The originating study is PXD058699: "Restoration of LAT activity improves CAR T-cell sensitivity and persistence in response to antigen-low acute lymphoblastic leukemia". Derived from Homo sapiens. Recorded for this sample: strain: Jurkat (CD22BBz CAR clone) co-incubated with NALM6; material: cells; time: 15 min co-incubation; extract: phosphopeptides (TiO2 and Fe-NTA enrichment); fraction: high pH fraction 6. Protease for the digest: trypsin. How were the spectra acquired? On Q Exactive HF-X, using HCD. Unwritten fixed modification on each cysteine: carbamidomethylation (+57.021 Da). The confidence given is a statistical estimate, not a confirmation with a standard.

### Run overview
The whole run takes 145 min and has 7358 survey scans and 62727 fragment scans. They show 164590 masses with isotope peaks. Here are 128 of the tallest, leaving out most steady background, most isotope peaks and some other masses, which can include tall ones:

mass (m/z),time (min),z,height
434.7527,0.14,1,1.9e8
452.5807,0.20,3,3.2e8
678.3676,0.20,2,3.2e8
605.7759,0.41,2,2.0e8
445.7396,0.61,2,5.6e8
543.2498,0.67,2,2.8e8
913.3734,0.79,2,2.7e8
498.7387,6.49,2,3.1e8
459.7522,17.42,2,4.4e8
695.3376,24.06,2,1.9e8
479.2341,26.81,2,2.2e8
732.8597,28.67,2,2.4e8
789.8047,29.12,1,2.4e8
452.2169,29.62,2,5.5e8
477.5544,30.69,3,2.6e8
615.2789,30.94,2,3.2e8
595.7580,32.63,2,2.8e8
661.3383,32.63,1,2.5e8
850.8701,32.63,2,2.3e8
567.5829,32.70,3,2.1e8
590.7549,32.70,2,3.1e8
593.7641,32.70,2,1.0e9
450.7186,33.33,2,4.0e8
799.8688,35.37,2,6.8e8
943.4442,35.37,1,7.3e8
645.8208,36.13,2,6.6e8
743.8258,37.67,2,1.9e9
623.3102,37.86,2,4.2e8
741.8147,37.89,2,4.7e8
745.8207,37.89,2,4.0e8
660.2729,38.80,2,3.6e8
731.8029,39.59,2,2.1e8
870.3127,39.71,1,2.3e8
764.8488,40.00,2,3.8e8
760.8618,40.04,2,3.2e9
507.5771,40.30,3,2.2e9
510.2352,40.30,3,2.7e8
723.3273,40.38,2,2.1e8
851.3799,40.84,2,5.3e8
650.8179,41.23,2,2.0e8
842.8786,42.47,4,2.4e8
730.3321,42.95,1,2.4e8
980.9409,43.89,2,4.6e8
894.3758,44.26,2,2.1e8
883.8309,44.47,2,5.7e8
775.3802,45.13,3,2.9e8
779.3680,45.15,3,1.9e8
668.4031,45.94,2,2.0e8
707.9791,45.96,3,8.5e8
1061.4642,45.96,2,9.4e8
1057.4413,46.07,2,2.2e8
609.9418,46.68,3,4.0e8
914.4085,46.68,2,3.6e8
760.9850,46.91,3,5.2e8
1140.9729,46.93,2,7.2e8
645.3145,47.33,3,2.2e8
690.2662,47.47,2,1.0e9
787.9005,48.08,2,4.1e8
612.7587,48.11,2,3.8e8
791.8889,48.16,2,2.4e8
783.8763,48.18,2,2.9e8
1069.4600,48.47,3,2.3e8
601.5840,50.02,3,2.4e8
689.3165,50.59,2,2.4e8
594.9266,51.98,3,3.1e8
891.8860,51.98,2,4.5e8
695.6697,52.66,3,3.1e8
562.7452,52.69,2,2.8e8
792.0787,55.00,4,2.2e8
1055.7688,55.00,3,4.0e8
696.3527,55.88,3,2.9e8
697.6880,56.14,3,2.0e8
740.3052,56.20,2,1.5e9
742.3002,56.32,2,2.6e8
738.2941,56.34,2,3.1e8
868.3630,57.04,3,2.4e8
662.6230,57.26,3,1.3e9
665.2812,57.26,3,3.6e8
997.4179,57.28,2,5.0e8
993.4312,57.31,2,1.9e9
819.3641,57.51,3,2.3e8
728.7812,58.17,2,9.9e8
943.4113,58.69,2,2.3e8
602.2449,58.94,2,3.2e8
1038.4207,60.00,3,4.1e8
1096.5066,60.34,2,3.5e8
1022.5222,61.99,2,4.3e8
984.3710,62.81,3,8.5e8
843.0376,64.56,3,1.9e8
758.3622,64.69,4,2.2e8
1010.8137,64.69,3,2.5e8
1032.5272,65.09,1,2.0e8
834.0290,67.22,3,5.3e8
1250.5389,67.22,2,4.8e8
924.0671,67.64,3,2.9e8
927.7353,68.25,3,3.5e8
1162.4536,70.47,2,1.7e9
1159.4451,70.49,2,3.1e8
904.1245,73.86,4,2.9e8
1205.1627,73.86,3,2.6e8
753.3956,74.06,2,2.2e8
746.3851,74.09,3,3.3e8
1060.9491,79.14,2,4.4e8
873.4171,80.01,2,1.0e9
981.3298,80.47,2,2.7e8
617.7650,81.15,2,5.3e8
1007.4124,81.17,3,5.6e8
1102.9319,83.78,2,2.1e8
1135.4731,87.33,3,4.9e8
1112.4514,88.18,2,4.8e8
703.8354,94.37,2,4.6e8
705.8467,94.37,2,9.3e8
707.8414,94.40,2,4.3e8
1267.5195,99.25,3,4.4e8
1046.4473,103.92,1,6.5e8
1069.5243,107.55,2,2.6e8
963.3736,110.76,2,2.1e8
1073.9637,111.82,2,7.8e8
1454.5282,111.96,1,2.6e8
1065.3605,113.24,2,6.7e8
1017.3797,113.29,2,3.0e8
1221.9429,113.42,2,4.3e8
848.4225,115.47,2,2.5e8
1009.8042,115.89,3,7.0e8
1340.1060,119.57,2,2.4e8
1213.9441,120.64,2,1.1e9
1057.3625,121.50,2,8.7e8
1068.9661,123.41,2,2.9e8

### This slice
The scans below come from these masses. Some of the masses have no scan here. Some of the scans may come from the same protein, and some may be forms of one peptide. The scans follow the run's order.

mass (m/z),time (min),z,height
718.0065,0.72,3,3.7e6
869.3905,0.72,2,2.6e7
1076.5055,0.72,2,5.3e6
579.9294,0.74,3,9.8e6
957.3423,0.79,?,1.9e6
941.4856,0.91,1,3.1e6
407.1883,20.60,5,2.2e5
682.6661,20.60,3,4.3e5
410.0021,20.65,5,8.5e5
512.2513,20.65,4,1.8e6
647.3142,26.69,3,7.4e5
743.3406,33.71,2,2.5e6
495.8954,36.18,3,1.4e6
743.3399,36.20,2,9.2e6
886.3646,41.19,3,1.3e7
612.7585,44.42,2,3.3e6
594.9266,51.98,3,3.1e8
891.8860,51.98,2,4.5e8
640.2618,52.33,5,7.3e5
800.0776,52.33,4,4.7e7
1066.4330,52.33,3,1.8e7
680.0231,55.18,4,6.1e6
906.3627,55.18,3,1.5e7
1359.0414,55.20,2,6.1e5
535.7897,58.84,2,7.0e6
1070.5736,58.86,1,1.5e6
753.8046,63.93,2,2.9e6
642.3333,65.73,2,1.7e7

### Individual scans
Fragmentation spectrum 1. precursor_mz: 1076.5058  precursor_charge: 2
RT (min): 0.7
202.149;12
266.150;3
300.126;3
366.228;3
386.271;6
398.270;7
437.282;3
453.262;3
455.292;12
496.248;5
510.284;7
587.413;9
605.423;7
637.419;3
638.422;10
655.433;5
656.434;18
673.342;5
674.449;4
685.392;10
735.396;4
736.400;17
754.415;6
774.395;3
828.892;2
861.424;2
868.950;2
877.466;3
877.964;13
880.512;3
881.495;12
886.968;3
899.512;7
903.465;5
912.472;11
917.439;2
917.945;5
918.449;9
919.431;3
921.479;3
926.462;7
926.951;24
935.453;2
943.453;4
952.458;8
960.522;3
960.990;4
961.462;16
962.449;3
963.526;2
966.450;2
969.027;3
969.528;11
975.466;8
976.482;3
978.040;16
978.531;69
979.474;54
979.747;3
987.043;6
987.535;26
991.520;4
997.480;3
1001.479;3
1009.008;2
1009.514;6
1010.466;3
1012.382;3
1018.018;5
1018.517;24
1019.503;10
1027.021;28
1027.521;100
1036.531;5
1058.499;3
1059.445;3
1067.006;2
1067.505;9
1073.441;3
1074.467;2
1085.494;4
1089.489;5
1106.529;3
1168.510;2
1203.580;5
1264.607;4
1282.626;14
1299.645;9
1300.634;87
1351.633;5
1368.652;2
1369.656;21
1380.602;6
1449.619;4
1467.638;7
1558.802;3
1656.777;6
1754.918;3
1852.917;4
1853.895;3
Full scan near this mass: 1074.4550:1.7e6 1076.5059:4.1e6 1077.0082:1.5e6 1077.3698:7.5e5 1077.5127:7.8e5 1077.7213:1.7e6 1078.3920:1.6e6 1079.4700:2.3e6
Interpretation: K(+4)S(ph)PVGK(+4)S(ph)PPSTGSTYGSSQK(+4)
P(correct): 0.90
Other contenders: n/a
Matched peaks:
366.228	y3
453.262	y4
510.284	y5
673.342	y6
774.395	y7
861.424	y8
918.449	y9
1019.503	y10
1106.529	y11
1203.580	y12
1300.634	y13
1467.638	y14
1656.777	y16
828.892	y16²⁺
1852.917	y18
926.951	y18²⁺
300.126	b2
496.248	b4
685.392	b6
1001.479	y10-H2O
1282.626	y13-H2O
1369.656	y14-H3PO4
1449.619	y14-H2O
1558.802	y16-H3PO4
1754.918	y18-H3PO4
877.964	y18-H3PO4²⁺
917.945	y18-H2O²⁺
961.462	y19-H3PO4²⁺
202.149	b2-H3PO4
398.270	b4-H3PO4
455.292	b5-H3PO4
587.413	b6-H3PO4
754.415	b7-H3PO4
952.458	b19-H3PO4²⁺
1027.521	precursor-H3PO4²⁺
1067.505	precursor-H2O²⁺
386.271	internal-PVGK(+4)

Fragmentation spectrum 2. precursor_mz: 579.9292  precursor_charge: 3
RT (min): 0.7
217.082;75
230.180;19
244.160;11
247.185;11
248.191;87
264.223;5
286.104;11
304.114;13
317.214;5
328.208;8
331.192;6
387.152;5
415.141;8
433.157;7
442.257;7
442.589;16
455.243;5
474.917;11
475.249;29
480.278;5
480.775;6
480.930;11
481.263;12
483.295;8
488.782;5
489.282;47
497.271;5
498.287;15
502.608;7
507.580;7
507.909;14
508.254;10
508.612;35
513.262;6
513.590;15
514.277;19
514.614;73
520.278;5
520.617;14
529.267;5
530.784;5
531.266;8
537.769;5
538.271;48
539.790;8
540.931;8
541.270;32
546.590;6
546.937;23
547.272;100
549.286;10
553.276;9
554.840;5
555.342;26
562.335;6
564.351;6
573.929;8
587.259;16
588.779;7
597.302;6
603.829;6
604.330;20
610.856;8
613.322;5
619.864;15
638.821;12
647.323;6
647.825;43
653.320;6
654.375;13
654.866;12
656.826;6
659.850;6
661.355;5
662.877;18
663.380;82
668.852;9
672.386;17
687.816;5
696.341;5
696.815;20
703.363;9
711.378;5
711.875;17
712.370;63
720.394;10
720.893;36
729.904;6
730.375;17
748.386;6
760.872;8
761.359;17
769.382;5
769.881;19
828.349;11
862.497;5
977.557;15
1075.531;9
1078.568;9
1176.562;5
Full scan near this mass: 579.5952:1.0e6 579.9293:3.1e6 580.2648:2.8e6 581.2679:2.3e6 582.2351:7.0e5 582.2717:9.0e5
Interpretation: TDSEK(+4)PFR(+6)GS(ph)QS(ph)PK(+4)
P(correct): 0.90
Other contenders: n/a
Matched peaks:
248.191	y2
587.259	y9²⁺
653.320	y10²⁺
761.359	y12²⁺
507.909	y12³⁺
217.082	b2
304.114	b3
433.157	b4
230.180	y2-H2O
317.214	y3-H3PO4
1075.531	y9-H3PO4
538.271	y9-H3PO4²⁺
604.330	y10-H3PO4²⁺
668.852	y11-H3PO4²⁺
712.370	y12-H3PO4²⁺
769.881	y13-H3PO4²⁺
286.104	b3-H2O
549.286	b10-H3PO4²⁺
696.815	b12-H3PO4²⁺
547.272	precursor-H3PO4³⁺
573.929	precursor-H2O³⁺
387.152	internal-R(+6)GS(ph)

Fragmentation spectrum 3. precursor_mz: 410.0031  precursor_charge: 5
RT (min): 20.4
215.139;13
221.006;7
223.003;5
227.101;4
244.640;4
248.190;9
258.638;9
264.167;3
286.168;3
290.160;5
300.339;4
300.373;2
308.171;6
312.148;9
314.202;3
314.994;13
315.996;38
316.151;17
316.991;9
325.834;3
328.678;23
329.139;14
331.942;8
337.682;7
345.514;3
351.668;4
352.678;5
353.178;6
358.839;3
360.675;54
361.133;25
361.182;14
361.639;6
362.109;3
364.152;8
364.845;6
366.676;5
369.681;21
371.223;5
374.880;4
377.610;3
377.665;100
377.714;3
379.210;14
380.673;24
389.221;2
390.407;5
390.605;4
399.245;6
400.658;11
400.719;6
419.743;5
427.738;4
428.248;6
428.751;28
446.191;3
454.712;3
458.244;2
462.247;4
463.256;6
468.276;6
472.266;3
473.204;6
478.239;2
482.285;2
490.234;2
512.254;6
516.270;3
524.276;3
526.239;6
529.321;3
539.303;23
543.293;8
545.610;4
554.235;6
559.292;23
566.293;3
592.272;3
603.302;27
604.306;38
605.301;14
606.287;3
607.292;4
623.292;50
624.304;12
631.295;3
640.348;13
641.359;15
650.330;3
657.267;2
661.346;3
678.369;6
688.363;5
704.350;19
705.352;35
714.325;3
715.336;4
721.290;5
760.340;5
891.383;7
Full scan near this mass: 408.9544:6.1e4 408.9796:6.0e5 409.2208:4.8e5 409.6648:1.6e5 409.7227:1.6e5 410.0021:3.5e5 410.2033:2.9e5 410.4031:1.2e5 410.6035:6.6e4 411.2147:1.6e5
Interpretation: HGLAHDEMK(+4)S(ph)PR(+6)EPGYK(+4)
P(correct): 0.99
Other contenders: n/a
Matched peaks:
314.202	y2
371.223	y3
468.276	y4
428.751	y7²⁺
286.168	y7³⁺
308.171	b3
379.210	b4
516.270	b5
258.638	b5²⁺
631.295	b6
316.151	b6²⁺
760.340	b7
380.673	b7²⁺
891.383	b8
446.191	b8²⁺
512.254	b9²⁺
419.743	y7-H2O²⁺
463.256	y8-H3PO4²⁺
529.321	y9-H3PO4²⁺
290.160	b3-H2O
603.302	a6
390.407	precursor-H3PO4⁵⁺
390.605	precursor-H3PO4⁵⁺ iso1

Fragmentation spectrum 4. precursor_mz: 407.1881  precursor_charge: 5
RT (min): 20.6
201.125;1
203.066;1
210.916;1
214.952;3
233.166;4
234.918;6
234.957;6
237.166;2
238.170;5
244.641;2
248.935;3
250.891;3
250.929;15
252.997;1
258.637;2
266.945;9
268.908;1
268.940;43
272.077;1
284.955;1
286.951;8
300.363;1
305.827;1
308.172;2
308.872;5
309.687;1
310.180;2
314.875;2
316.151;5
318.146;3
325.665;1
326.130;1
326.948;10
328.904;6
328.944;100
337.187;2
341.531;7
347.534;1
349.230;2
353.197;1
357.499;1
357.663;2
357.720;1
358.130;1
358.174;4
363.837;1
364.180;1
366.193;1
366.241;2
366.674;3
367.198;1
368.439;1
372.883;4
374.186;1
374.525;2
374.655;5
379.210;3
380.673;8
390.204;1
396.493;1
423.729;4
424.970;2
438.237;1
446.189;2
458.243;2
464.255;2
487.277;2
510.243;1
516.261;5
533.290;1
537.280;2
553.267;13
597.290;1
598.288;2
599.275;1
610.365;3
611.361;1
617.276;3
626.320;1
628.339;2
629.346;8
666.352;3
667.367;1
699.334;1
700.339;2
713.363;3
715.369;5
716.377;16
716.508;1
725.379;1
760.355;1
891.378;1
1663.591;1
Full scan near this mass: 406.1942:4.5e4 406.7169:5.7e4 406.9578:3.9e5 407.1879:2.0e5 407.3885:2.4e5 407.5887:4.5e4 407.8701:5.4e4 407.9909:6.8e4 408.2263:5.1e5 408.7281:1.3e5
Compared with scan 3, this peptide measures about 14.08 Da lighter. Shared peaks include scan 3's b3, b4, b5, b5²⁺, b6²⁺, b7²⁺, b8 and b8²⁺.
Interpretation: HGLAHDEMKS(ph)PREPGYK
P(correct): 0.90
Other contenders: n/a
Matched peaks:
310.180	y2
367.198	y3
464.255	y4
423.729	y7²⁺
308.172	b3
379.210	b4
516.261	b5
258.637	b5²⁺
316.151	b6²⁺
380.673	b7²⁺
891.378	b8
446.189	b8²⁺
510.243	b9²⁺
366.193	y6-H2O²⁺
458.243	y8-H3PO4²⁺

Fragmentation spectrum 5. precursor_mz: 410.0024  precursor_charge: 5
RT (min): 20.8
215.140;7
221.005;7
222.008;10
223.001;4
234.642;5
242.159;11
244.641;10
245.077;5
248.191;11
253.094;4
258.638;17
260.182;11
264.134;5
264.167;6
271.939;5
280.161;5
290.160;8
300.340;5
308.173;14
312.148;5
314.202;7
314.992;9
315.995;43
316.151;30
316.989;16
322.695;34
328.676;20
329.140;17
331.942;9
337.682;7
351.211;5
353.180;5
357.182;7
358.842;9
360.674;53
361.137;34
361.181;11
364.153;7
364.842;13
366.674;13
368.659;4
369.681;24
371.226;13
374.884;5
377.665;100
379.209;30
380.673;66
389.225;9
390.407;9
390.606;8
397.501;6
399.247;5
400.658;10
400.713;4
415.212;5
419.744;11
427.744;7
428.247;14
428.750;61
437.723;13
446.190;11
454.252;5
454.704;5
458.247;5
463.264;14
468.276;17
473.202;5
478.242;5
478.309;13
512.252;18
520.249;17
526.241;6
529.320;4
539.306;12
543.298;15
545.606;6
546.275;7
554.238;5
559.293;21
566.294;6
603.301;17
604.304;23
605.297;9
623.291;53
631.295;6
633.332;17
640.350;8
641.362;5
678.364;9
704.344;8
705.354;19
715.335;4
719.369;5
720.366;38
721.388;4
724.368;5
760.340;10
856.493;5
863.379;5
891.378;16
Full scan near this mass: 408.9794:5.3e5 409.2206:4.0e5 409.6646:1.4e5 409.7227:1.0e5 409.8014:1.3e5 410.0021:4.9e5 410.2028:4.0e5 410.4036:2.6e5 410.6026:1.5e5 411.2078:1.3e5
The same precursor as scan 3 and at about the same time. Shared peaks include that scan's b7²⁺, b8, b8²⁺, b9²⁺, y2, y3, y4 and y7²⁺.
Interpretation: HGLAHDEMK(+4)S(ph)PR(+6)EPGYK(+4)
P(correct): 0.99
Other contenders: n/a
Matched peaks:
314.202	y2
371.226	y3
468.276	y4
234.642	y4²⁺
856.493	y7
428.750	y7²⁺
308.173	b3
379.209	b4
258.638	b5²⁺
631.295	b6
316.151	b6²⁺
760.340	b7
380.673	b7²⁺
891.378	b8
446.190	b8²⁺
512.252	b9²⁺
397.501	b10³⁺
419.744	y7-H2O²⁺
463.264	y8-H3PO4²⁺
529.320	y9-H3PO4²⁺
290.160	b3-H2O
603.301	a6
863.379	a8
390.407	precursor-H3PO4⁵⁺
389.225	internal-PR(+6)E
543.298	internal-PR(+6)EPG
390.606	precursor-H3PO4⁵⁺ iso1

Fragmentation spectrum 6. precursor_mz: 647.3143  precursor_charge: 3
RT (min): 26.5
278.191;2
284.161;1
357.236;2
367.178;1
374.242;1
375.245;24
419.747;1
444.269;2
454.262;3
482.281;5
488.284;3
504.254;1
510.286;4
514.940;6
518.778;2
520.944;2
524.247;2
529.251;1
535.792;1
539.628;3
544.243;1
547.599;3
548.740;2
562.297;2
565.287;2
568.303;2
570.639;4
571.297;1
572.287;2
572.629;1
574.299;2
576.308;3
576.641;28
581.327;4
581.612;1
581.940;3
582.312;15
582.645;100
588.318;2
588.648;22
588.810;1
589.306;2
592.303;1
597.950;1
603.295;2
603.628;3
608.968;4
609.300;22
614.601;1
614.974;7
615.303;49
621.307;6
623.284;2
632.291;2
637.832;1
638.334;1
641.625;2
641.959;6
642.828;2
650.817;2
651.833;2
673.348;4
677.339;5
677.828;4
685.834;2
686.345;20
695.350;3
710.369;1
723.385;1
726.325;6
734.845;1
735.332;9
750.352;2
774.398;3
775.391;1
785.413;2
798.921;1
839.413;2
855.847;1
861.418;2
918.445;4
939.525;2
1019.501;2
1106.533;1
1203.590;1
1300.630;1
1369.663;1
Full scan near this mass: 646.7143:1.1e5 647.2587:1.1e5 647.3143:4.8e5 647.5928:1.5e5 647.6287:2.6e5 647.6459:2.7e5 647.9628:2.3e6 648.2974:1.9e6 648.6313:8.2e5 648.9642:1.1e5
Compared with scan 1, the neutral mass is about 212.08 Da lighter. Shared peaks include scan 1's y6, y7, y8, y9, y10, y11, y12 and y13.
Interpretation: SPVGK(+4)S(ph)PPSTGSTYGSSQK(+4)
P(correct): 0.60
Other contenders: S(ph)PVGK(+4)SPPSTGSTYGSSQK(+4) [0.25]
Localization is not certain.
Matched peaks for the leading candidate:
510.286	y5
673.348	y6
774.398	y7
861.418	y8
918.445	y9
1019.501	y10
1106.533	y11
1203.590	y12
1300.630	y13
650.817	y13²⁺
284.161	b3
1369.663	y14-H3PO4
623.284	b6-NH3
695.350	b15-H3PO4²⁺
735.332	b15-H2O²⁺
641.625	precursor-NH3³⁺

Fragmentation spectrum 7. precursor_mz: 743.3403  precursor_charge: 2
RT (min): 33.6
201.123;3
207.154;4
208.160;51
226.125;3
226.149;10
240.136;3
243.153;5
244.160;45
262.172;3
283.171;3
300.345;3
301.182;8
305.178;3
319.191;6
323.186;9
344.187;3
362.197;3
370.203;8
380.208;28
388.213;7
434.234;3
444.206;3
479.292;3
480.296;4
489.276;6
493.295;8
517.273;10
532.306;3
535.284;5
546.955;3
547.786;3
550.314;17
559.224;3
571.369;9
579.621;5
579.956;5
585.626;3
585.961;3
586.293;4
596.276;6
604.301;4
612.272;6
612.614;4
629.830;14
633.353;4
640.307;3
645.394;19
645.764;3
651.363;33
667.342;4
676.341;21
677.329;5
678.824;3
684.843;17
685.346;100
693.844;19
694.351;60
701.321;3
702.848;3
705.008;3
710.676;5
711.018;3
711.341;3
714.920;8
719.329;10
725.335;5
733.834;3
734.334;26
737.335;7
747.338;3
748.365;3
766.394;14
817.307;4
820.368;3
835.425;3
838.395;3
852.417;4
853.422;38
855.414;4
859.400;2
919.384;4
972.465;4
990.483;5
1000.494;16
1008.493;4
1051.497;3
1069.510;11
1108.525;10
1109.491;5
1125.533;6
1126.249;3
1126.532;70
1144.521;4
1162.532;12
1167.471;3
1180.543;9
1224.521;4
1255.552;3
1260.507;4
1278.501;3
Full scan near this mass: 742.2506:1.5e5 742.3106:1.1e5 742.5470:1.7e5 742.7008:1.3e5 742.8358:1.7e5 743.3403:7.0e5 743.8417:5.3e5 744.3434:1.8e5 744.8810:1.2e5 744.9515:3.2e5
Interpretation: EK(+4)GS(ph)FSDTGLGDGK(+4)
P(correct): 0.99
Other contenders: n/a
Matched peaks:
208.160	y2
323.186	y3
380.208	y4
493.295	y5
550.314	y6
651.363	y7
766.394	y8
853.422	y9
1000.494	y10
1167.471	y11
1224.521	y12
678.824	y13²⁺
262.172	b2
319.191	b3
1278.501	b12
305.178	y3-H2O
362.197	y4-H2O
532.306	y6-H2O
633.353	y7-H2O
748.365	y8-H2O
835.425	y9-H2O
1069.510	y11-H3PO4
1126.532	y12-H3PO4
629.830	y13-H3PO4²⁺
244.160	b2-H2O
301.182	b3-H2O
388.213	b4-H3PO4
535.284	b5-H3PO4
737.335	b7-H3PO4
817.307	b7-H2O
838.395	b8-H3PO4
1008.493	b10-H3PO4
1180.543	b12-H3PO4
1260.507	b12-H2O
694.351	precursor-H3PO4²⁺
734.334	precursor-H2O²⁺

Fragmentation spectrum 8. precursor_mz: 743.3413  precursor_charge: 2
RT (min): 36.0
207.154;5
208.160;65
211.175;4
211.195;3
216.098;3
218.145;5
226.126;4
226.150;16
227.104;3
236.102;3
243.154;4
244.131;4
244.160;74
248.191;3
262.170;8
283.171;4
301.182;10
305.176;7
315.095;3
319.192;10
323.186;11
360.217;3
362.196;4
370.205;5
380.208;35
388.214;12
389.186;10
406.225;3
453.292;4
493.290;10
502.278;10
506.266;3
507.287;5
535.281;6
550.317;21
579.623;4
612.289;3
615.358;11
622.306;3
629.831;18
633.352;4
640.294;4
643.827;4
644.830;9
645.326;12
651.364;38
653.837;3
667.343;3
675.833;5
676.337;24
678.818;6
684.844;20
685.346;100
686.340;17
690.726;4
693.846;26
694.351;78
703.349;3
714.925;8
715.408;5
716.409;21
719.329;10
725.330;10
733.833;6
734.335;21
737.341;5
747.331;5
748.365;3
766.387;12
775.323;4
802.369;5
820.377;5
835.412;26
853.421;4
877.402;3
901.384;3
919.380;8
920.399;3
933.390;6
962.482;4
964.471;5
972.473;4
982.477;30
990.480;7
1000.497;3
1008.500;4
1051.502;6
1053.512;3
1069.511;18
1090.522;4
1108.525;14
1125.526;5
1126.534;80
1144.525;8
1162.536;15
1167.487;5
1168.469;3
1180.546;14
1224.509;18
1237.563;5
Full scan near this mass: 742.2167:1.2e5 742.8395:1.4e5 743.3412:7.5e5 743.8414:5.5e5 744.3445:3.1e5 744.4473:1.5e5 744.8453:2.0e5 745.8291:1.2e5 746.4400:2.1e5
Same precursor as scan 7, but 2 min later. A modification may sit on another residue here, which would move the fragments between the two sites. Recurring here: that scan's y4, y5, y6, y7, y8, y11, y12 and y13²⁺.
Interpretation: EK(+4)GSFS(ph)DTGLGDGK(+4)
P(correct): 0.98
Other contenders: n/a
Matched peaks:
208.160	y2
323.186	y3
380.208	y4
493.290	y5
550.317	y6
651.364	y7
766.387	y8
933.390	y9
1167.487	y11
1224.509	y12
678.818	y13²⁺
262.170	b2
319.192	b3
406.225	b4
305.176	y3-H2O
362.196	y4-H2O
633.352	y7-H2O
835.412	y9-H3PO4
982.477	y10-H3PO4
1069.511	y11-H3PO4
1126.534	y12-H3PO4
629.831	y13-H3PO4²⁺
244.160	b2-H2O
301.182	b3-H2O
388.214	b4-H2O
535.281	b5-H2O
737.341	b7-H3PO4
1008.500	b10-H3PO4
1180.546	b12-H3PO4
1237.563	b13-H3PO4
694.351	precursor-H3PO4²⁺
734.335	precursor-H2O²⁺

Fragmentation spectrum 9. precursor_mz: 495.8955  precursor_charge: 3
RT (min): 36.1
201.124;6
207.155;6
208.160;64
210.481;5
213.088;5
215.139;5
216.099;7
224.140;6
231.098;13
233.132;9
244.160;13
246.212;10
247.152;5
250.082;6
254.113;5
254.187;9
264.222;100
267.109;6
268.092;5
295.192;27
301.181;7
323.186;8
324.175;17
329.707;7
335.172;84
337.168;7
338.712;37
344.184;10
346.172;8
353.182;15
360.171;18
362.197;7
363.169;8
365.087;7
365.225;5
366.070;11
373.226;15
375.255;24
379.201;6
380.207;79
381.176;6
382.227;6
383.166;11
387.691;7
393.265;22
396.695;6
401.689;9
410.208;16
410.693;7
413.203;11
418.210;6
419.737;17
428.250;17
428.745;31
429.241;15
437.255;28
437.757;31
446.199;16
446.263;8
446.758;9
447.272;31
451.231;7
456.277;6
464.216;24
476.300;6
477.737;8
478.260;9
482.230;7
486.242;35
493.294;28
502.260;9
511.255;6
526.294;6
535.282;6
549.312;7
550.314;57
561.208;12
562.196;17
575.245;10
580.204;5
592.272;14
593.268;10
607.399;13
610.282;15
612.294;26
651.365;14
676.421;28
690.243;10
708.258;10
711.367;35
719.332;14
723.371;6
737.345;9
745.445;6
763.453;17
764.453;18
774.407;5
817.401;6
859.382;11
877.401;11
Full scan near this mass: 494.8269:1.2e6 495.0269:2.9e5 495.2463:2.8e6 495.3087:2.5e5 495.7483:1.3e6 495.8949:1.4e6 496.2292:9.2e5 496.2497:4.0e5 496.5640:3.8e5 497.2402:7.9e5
The same neutral mass as scan 7, in a different charge state, but 3 min later. A modification may sit on another residue here, which would move the fragments between the two sites. The peaks in common include scan 7's y2, y3, y4, y5, y6 and y7.
Interpretation: EK(+4)GSFS(ph)DTGLGDGK(+4)
P(correct): 0.85
Other contenders: EK(+4)GS(ph)FSDTGLGDGK(+4) [0.10]
Localization is not certain.
Matched peaks for the leading candidate:
208.160	y2
323.186	y3
380.207	y4
493.294	y5
247.152	y5²⁺
550.314	y6
651.365	y7
362.197	y4-H2O
418.210	y9-H3PO4²⁺
575.245	y11-H2O²⁺
244.160	b2-H2O
301.181	b3-H2O
535.282	b5-H2O
737.345	b7-H3PO4

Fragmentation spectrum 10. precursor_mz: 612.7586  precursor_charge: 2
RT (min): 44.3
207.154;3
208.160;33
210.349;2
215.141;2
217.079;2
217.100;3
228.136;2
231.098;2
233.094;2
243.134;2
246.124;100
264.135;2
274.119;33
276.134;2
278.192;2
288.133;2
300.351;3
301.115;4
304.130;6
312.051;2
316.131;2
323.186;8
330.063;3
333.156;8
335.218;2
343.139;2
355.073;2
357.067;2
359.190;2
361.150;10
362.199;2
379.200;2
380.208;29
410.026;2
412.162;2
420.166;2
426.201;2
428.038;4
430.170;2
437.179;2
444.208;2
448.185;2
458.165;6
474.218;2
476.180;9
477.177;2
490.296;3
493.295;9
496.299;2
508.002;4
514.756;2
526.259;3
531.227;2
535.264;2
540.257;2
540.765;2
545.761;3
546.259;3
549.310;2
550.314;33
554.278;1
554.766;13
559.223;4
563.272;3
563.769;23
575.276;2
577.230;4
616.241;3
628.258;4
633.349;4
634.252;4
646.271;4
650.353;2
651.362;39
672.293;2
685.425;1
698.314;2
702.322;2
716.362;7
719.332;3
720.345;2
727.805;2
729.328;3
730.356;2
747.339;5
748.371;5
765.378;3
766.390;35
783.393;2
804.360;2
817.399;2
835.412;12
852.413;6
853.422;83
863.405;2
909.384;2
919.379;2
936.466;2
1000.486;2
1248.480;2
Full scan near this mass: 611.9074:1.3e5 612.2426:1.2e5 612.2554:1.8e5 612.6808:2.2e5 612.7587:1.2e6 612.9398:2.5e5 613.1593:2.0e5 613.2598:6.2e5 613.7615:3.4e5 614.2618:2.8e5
Against scan 9, this peptide measures about 261.16 Da lighter. The peaks in common include scan 9's y2, y3, y4, y5, y6 and y7.
Interpretation: GS(ph)FSDTGLGDGK(+4)
P(correct): 0.99
Other contenders: n/a
Matched peaks:
208.160	y2
323.186	y3
380.208	y4
493.295	y5
550.314	y6
651.362	y7
766.390	y8
853.422	y9
1000.486	y10
362.199	y4-H2O
633.349	y7-H2O
748.371	y8-H2O
835.412	y9-H2O
535.264	y11-H3PO4²⁺
274.119	b3-H3PO4
361.150	b4-H3PO4
476.180	b5-H3PO4
577.230	b6-H3PO4
634.252	b7-H3PO4
747.339	b8-H3PO4
804.360	b9-H3PO4
919.379	b10-H3PO4
563.769	precursor-H3PO4²⁺
228.136	internal-GLG

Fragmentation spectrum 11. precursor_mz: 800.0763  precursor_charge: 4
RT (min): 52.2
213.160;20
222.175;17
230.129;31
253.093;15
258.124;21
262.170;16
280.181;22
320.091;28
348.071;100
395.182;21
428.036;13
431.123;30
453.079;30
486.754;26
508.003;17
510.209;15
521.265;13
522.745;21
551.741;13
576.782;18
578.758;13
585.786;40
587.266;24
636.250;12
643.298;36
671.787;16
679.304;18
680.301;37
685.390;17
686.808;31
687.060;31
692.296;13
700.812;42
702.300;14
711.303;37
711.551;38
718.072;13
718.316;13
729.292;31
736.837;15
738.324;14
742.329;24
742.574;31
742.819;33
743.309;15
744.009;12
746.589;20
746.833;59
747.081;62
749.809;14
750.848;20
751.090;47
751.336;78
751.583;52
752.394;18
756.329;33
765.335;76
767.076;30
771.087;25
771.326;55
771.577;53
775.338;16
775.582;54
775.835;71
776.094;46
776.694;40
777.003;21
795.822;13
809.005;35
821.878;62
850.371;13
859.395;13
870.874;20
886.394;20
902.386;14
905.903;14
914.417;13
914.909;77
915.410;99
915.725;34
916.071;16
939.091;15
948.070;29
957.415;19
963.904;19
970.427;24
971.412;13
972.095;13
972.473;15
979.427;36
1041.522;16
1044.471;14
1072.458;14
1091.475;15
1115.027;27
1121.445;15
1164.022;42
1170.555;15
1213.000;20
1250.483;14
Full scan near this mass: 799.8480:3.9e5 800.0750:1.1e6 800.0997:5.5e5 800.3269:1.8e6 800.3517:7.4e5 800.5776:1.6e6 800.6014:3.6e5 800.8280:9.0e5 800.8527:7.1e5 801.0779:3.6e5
Interpretation: WAHDK(+4)FS(ph)GEEGEIEDDES(ph)GTENR(+6)EEK(+4)
P(correct): 0.90
Other contenders: WAHDK(+4)FS(ph)GEEGEIEDDESGT(ph)ENR(+6)EEK(+4) [0.10]
Localization is not certain.
Matched peaks for the leading candidate:
280.181	y2
685.390	y5
486.754	y8²⁺
692.296	y11²⁺
749.809	y12²⁺
870.874	y14²⁺
963.904	y16²⁺
1121.445	y19²⁺
258.124	b2
395.182	b3
510.209	b4
636.250	b10²⁺
729.292	b12²⁺
262.170	y2-H2O
1041.522	y9-H3PO4
521.265	y9-H3PO4²⁺
1170.555	y10-H3PO4
585.786	y10-H3PO4²⁺
643.298	y11-H3PO4²⁺
700.812	y12-H3PO4²⁺
765.335	y13-H3PO4²⁺
821.878	y14-H3PO4²⁺
886.394	y15-H3PO4²⁺
914.909	y16-H3PO4²⁺
979.427	y17-H3PO4²⁺
1072.458	y19-H3PO4²⁺
1044.471	b9-H3PO4
522.745	b9-H3PO4²⁺
587.266	b10-H3PO4²⁺
680.301	b12-H3PO4²⁺
736.837	b13-H3PO4²⁺
230.129	a2
775.582	precursor-H3PO4⁴⁺
795.822	precursor-NH3⁴⁺
775.835	precursor-H3PO4⁴⁺ iso1
915.410	y16-H3PO4²⁺ iso1

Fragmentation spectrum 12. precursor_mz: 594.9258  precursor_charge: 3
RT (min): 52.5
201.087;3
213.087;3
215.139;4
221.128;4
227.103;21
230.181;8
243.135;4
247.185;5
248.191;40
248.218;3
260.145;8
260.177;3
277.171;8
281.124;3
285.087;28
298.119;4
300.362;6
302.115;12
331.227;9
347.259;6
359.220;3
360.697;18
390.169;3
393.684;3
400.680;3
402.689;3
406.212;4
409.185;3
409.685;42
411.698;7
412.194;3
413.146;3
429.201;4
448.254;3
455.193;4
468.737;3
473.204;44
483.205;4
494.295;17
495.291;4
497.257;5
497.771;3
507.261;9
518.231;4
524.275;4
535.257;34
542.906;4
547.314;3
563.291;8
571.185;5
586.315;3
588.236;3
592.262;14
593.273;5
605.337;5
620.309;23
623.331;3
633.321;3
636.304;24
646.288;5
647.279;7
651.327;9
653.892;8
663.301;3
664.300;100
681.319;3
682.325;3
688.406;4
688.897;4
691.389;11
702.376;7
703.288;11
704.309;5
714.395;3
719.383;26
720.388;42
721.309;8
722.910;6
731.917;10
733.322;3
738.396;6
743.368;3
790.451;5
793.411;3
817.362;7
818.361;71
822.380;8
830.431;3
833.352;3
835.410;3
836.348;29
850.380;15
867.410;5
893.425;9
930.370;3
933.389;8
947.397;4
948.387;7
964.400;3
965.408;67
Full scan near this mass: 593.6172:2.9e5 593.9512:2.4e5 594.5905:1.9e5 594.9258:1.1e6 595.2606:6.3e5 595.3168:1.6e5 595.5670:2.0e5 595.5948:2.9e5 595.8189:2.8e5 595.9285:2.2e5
Interpretation: NR(+6)EEEWDPEYT(ph)PK(+4)
P(correct): 0.99
Other contenders: n/a
Matched peaks:
248.191	y2
429.201	y3
592.262	y4
721.309	y5
818.361	y6
409.685	y6²⁺
933.389	y7
277.171	b2
406.212	b3
535.257	b4
664.300	b5
850.380	b6
965.408	b7
483.205	b7²⁺
230.181	y2-H2O
331.227	y3-H3PO4
494.295	y4-H3PO4
623.331	y5-H3PO4
703.288	y5-H2O
720.388	y6-H3PO4
360.697	y6-H3PO4²⁺
400.680	y6-H2O²⁺
835.410	y7-H3PO4
260.145	b2-NH3
518.231	b4-NH3
646.288	b5-H2O
647.279	b5-NH3
833.352	b6-NH3
947.397	b7-H2O
948.387	b7-NH3
507.261	a4
636.304	a5
822.380	a6
213.087	internal-DP
227.103	internal-PE
302.115	internal-WD
390.169	internal-PEY

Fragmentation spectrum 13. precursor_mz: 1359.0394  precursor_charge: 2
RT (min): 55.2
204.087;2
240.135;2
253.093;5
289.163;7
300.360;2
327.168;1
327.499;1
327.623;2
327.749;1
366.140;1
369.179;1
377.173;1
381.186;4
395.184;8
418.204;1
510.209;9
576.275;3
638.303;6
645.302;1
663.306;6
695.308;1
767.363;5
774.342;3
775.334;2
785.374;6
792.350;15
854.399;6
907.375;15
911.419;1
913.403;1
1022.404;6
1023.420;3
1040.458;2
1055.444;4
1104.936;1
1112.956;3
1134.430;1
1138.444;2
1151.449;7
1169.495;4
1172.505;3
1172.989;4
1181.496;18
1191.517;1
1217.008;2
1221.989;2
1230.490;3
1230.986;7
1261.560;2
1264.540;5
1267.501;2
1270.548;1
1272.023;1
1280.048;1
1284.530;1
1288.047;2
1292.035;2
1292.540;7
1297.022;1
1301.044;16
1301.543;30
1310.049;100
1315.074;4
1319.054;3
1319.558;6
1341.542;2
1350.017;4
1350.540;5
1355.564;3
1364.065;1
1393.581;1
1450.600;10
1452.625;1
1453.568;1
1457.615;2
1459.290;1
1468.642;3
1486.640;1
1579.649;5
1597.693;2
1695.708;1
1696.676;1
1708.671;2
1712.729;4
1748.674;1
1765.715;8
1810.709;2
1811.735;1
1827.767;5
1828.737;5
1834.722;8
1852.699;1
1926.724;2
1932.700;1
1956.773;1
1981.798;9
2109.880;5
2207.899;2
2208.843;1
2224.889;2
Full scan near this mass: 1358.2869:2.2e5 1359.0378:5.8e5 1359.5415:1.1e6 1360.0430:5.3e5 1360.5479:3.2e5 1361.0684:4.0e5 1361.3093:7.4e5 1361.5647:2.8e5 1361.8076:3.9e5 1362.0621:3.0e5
Interpretation: WAHDKFS(ph)GEEGEIEDDESGTENR
P(correct): 0.99
Other contenders: n/a
Matched peaks:
289.163	y2
418.204	y3
576.275	y5
663.306	y6
792.350	y7
907.375	y8
1022.404	y9
1151.449	y10
1264.540	y11
1393.581	y12
1450.600	y13
1579.649	y14
1708.671	y15
1765.715	y16
1932.700	y17
2207.899	y19
1230.490	y21²⁺
395.184	b3
510.209	b4
638.303	b5
785.374	b6
1138.444	b9
1267.501	b10
1453.568	b12
1810.709	b15
645.302	y6-H2O
774.342	y7-H2O
775.334	y7-NH3
1134.430	y10-NH3
1748.674	y16-NH3
1834.722	y17-H3PO4
1981.798	y18-H3PO4
2109.880	y19-H3PO4
1055.444	y19-H3PO4²⁺
2224.889	y20-H3PO4
1112.956	y20-H3PO4²⁺
1181.496	y21-H3PO4²⁺
1217.008	y22-H3PO4²⁺
377.173	b3-H2O
767.363	b6-H2O
854.399	b7-H3PO4
911.419	b8-H3PO4
1040.458	b9-H3PO4
1169.495	b10-H3PO4
1355.564	b12-H3PO4
1468.642	b13-H3PO4
1597.693	b14-H3PO4
1712.729	b15-H3PO4
1827.767	b16-H3PO4
1956.773	b17-H3PO4
1310.049	precursor-H3PO4²⁺
1350.017	precursor-H2O²⁺
1350.540	precursor-NH3²⁺
253.093	internal-HD
381.186	internal-HDK
1230.986	y21²⁺ iso1

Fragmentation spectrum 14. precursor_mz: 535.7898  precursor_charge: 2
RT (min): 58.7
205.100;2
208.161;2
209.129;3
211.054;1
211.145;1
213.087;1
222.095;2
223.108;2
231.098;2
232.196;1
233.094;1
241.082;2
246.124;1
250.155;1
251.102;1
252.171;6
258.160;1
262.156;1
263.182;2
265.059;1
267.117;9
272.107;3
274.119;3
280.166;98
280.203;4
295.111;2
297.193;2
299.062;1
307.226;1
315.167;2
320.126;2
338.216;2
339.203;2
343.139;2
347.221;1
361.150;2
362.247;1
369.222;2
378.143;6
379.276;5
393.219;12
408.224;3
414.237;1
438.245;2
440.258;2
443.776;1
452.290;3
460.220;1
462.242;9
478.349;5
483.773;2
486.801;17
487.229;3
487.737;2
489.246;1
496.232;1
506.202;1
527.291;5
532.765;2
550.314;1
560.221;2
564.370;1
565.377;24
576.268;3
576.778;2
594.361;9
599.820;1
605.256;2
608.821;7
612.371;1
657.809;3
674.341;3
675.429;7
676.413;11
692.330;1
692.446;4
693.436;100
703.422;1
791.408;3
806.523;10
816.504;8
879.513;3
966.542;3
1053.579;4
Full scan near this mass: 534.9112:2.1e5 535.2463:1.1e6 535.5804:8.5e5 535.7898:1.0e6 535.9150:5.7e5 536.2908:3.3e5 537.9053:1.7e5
Interpretation: S(ph)PLQSVVVR(+6)
P(correct): 0.99
Other contenders: n/a
Matched peaks:
379.276	y3
478.349	y4
565.377	y5
693.436	y6
347.221	y6²⁺
806.523	y7
452.290	y8²⁺
265.059	b2
378.143	b3
506.202	b4
263.182	y2-NH3
362.247	y3-NH3
675.429	y6-H2O
676.413	y6-NH3
338.216	y6-H2O²⁺
443.776	y8-NH3²⁺
280.166	b3-H3PO4
408.224	b4-H3PO4
486.801	precursor-H3PO4²⁺
211.145	internal-PL
315.167	internal-QSV
339.203	internal-PLQ
414.237	internal-QSVV

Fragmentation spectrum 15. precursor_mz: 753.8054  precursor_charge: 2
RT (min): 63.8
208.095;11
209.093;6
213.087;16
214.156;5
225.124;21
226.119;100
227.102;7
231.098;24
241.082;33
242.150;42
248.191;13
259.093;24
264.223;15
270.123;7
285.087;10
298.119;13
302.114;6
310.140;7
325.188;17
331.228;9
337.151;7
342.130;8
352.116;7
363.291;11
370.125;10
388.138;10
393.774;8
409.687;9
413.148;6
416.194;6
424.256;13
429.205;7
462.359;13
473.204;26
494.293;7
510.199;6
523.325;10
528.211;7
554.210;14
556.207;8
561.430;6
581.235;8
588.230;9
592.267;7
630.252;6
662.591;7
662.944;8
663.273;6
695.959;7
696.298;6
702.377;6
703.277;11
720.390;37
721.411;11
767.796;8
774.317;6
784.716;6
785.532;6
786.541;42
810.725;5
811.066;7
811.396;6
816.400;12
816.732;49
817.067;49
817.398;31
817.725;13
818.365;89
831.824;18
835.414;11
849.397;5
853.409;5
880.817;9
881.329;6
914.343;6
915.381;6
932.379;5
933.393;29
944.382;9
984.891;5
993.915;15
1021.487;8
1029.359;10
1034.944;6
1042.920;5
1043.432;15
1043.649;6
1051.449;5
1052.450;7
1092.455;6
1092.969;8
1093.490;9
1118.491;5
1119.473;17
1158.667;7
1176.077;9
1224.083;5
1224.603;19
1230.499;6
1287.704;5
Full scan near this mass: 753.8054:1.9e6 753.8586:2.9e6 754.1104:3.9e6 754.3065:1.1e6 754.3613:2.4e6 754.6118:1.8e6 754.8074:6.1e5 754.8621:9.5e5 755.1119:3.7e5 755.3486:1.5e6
Against scan 12, this peptide measures about 276.16 Da lighter. Shared peaks include that scan's y2, y3, y4, y6, y6²⁺ and y7. Moved by the same mass: scan 12's b4 to 259.093 (b2 here), b5 to 388.138 (b3 here).
Interpretation: EEEWDPEYT(ph)PK(+4)
P(correct): 0.99
Other contenders: n/a
Matched peaks:
248.191	y2
429.205	y3
592.267	y4
818.365	y6
409.687	y6²⁺
933.393	y7
1119.473	y8
259.093	b2
388.138	b3
331.228	y3-H3PO4
494.293	y4-H3PO4
720.390	y6-H3PO4
835.414	y7-H3PO4
915.381	y7-H2O
1021.487	y8-H3PO4
1230.499	y9-H2O
241.082	b2-H2O
370.125	b3-H2O
556.207	b4-H2O
231.098	a2
342.130	internal-DPE
528.211	internal-EWDP

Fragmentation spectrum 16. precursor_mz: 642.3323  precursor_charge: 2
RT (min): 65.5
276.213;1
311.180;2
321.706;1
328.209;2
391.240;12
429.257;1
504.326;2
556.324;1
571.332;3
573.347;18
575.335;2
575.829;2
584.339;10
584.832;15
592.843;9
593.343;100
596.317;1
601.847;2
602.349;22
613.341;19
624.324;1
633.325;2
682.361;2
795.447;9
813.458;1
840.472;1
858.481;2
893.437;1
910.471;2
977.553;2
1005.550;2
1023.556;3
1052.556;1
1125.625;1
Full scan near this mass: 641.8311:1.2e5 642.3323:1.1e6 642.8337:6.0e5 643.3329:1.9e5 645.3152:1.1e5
Interpretation: R(+6)IDIS(ph)PSTFR(+6)
P(correct): 0.99
Other contenders: n/a
Matched peaks:
328.209	y2
429.257	y3
613.341	y5
893.437	y7
276.213	b2
391.240	b3
504.326	b4
311.180	y2-NH3
596.317	y5-NH3
682.361	y6-H3PO4
795.447	y7-H3PO4
910.471	y8-H3PO4
1023.556	y9-H3PO4
573.347	b5-H3PO4
858.481	b8-H3PO4
1005.550	b9-H3PO4
593.343	precursor-H3PO4²⁺
633.325	precursor-H2O²⁺

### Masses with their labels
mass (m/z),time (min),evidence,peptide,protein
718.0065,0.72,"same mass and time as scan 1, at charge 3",K(+4)S(ph)PVGK(+4)S(ph)PPSTGSTYGSSQK(+4),THRAP3
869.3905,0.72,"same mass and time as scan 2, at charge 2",TDSEK(+4)PFR(+6)GS(ph)QS(ph)PK(+4),THRAP3
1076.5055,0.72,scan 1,K(+4)S(ph)PVGK(+4)S(ph)PPSTGSTYGSSQK(+4),THRAP3
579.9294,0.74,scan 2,TDSEK(+4)PFR(+6)GS(ph)QS(ph)PK(+4),THRAP3
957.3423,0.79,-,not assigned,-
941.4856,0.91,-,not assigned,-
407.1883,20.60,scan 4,HGLAHDEMKS(ph)PREPGYK,THRAP3
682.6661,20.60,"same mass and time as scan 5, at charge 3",HGLAHDEMK(+4)S(ph)PR(+6)EPGYK(+4),THRAP3
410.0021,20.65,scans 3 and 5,HGLAHDEMK(+4)S(ph)PR(+6)EPGYK(+4),THRAP3
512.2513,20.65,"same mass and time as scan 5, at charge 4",HGLAHDEMK(+4)S(ph)PR(+6)EPGYK(+4),THRAP3
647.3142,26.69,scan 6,SPVGK(+4)S(ph)PPSTGSTYGSSQK(+4) (site uncertain),THRAP3
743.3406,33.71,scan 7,EK(+4)GS(ph)FSDTGLGDGK(+4),THRAP3
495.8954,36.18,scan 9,EK(+4)GSFS(ph)DTGLGDGK(+4) (site uncertain),THRAP3
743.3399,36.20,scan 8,EK(+4)GSFS(ph)DTGLGDGK(+4),THRAP3
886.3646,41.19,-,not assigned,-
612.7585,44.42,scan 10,GS(ph)FSDTGLGDGK(+4),THRAP3
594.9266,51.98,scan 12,NR(+6)EEEWDPEYT(ph)PK(+4),THRAP3
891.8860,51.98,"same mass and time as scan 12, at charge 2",NR(+6)EEEWDPEYT(ph)PK(+4),THRAP3
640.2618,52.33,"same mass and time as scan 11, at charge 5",WAHDK(+4)FS(ph)GEEGEIEDDES(ph)GTENR(+6)EEK(+4) (site uncertain),THRAP3
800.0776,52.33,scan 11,WAHDK(+4)FS(ph)GEEGEIEDDES(ph)GTENR(+6)EEK(+4) (site uncertain),THRAP3
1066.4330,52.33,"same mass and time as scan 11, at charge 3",WAHDK(+4)FS(ph)GEEGEIEDDES(ph)GTENR(+6)EEK(+4) (site uncertain),THRAP3
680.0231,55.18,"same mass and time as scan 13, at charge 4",WAHDKFS(ph)GEEGEIEDDESGTENR,THRAP3
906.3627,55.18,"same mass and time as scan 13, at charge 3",WAHDKFS(ph)GEEGEIEDDESGTENR,THRAP3
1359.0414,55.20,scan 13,WAHDKFS(ph)GEEGEIEDDESGTENR,THRAP3
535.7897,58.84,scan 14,S(ph)PLQSVVVR(+6),THRAP3
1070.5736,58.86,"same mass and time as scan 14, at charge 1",S(ph)PLQSVVVR(+6),THRAP3
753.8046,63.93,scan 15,EEEWDPEYT(ph)PK(+4),THRAP3 (or a close relative)
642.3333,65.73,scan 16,R(+6)IDIS(ph)PSTFR(+6),THRAP3

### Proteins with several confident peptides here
- Scans 1, 2, 3, 4, 5, 6, 7, 8, 9, 10, 11, 12, 13, 14, 15 and 16: 12 peptides of Thyroid hormone receptor-associated protein 3 (THRAP3, Q9Y2W1). These scans cover residues 253-261, 314-333, 374-387, 397-410, 678-687, 689-705, 864-876 and 922-947 of its 955 residues. 1 of the peptides could also come from a close relative.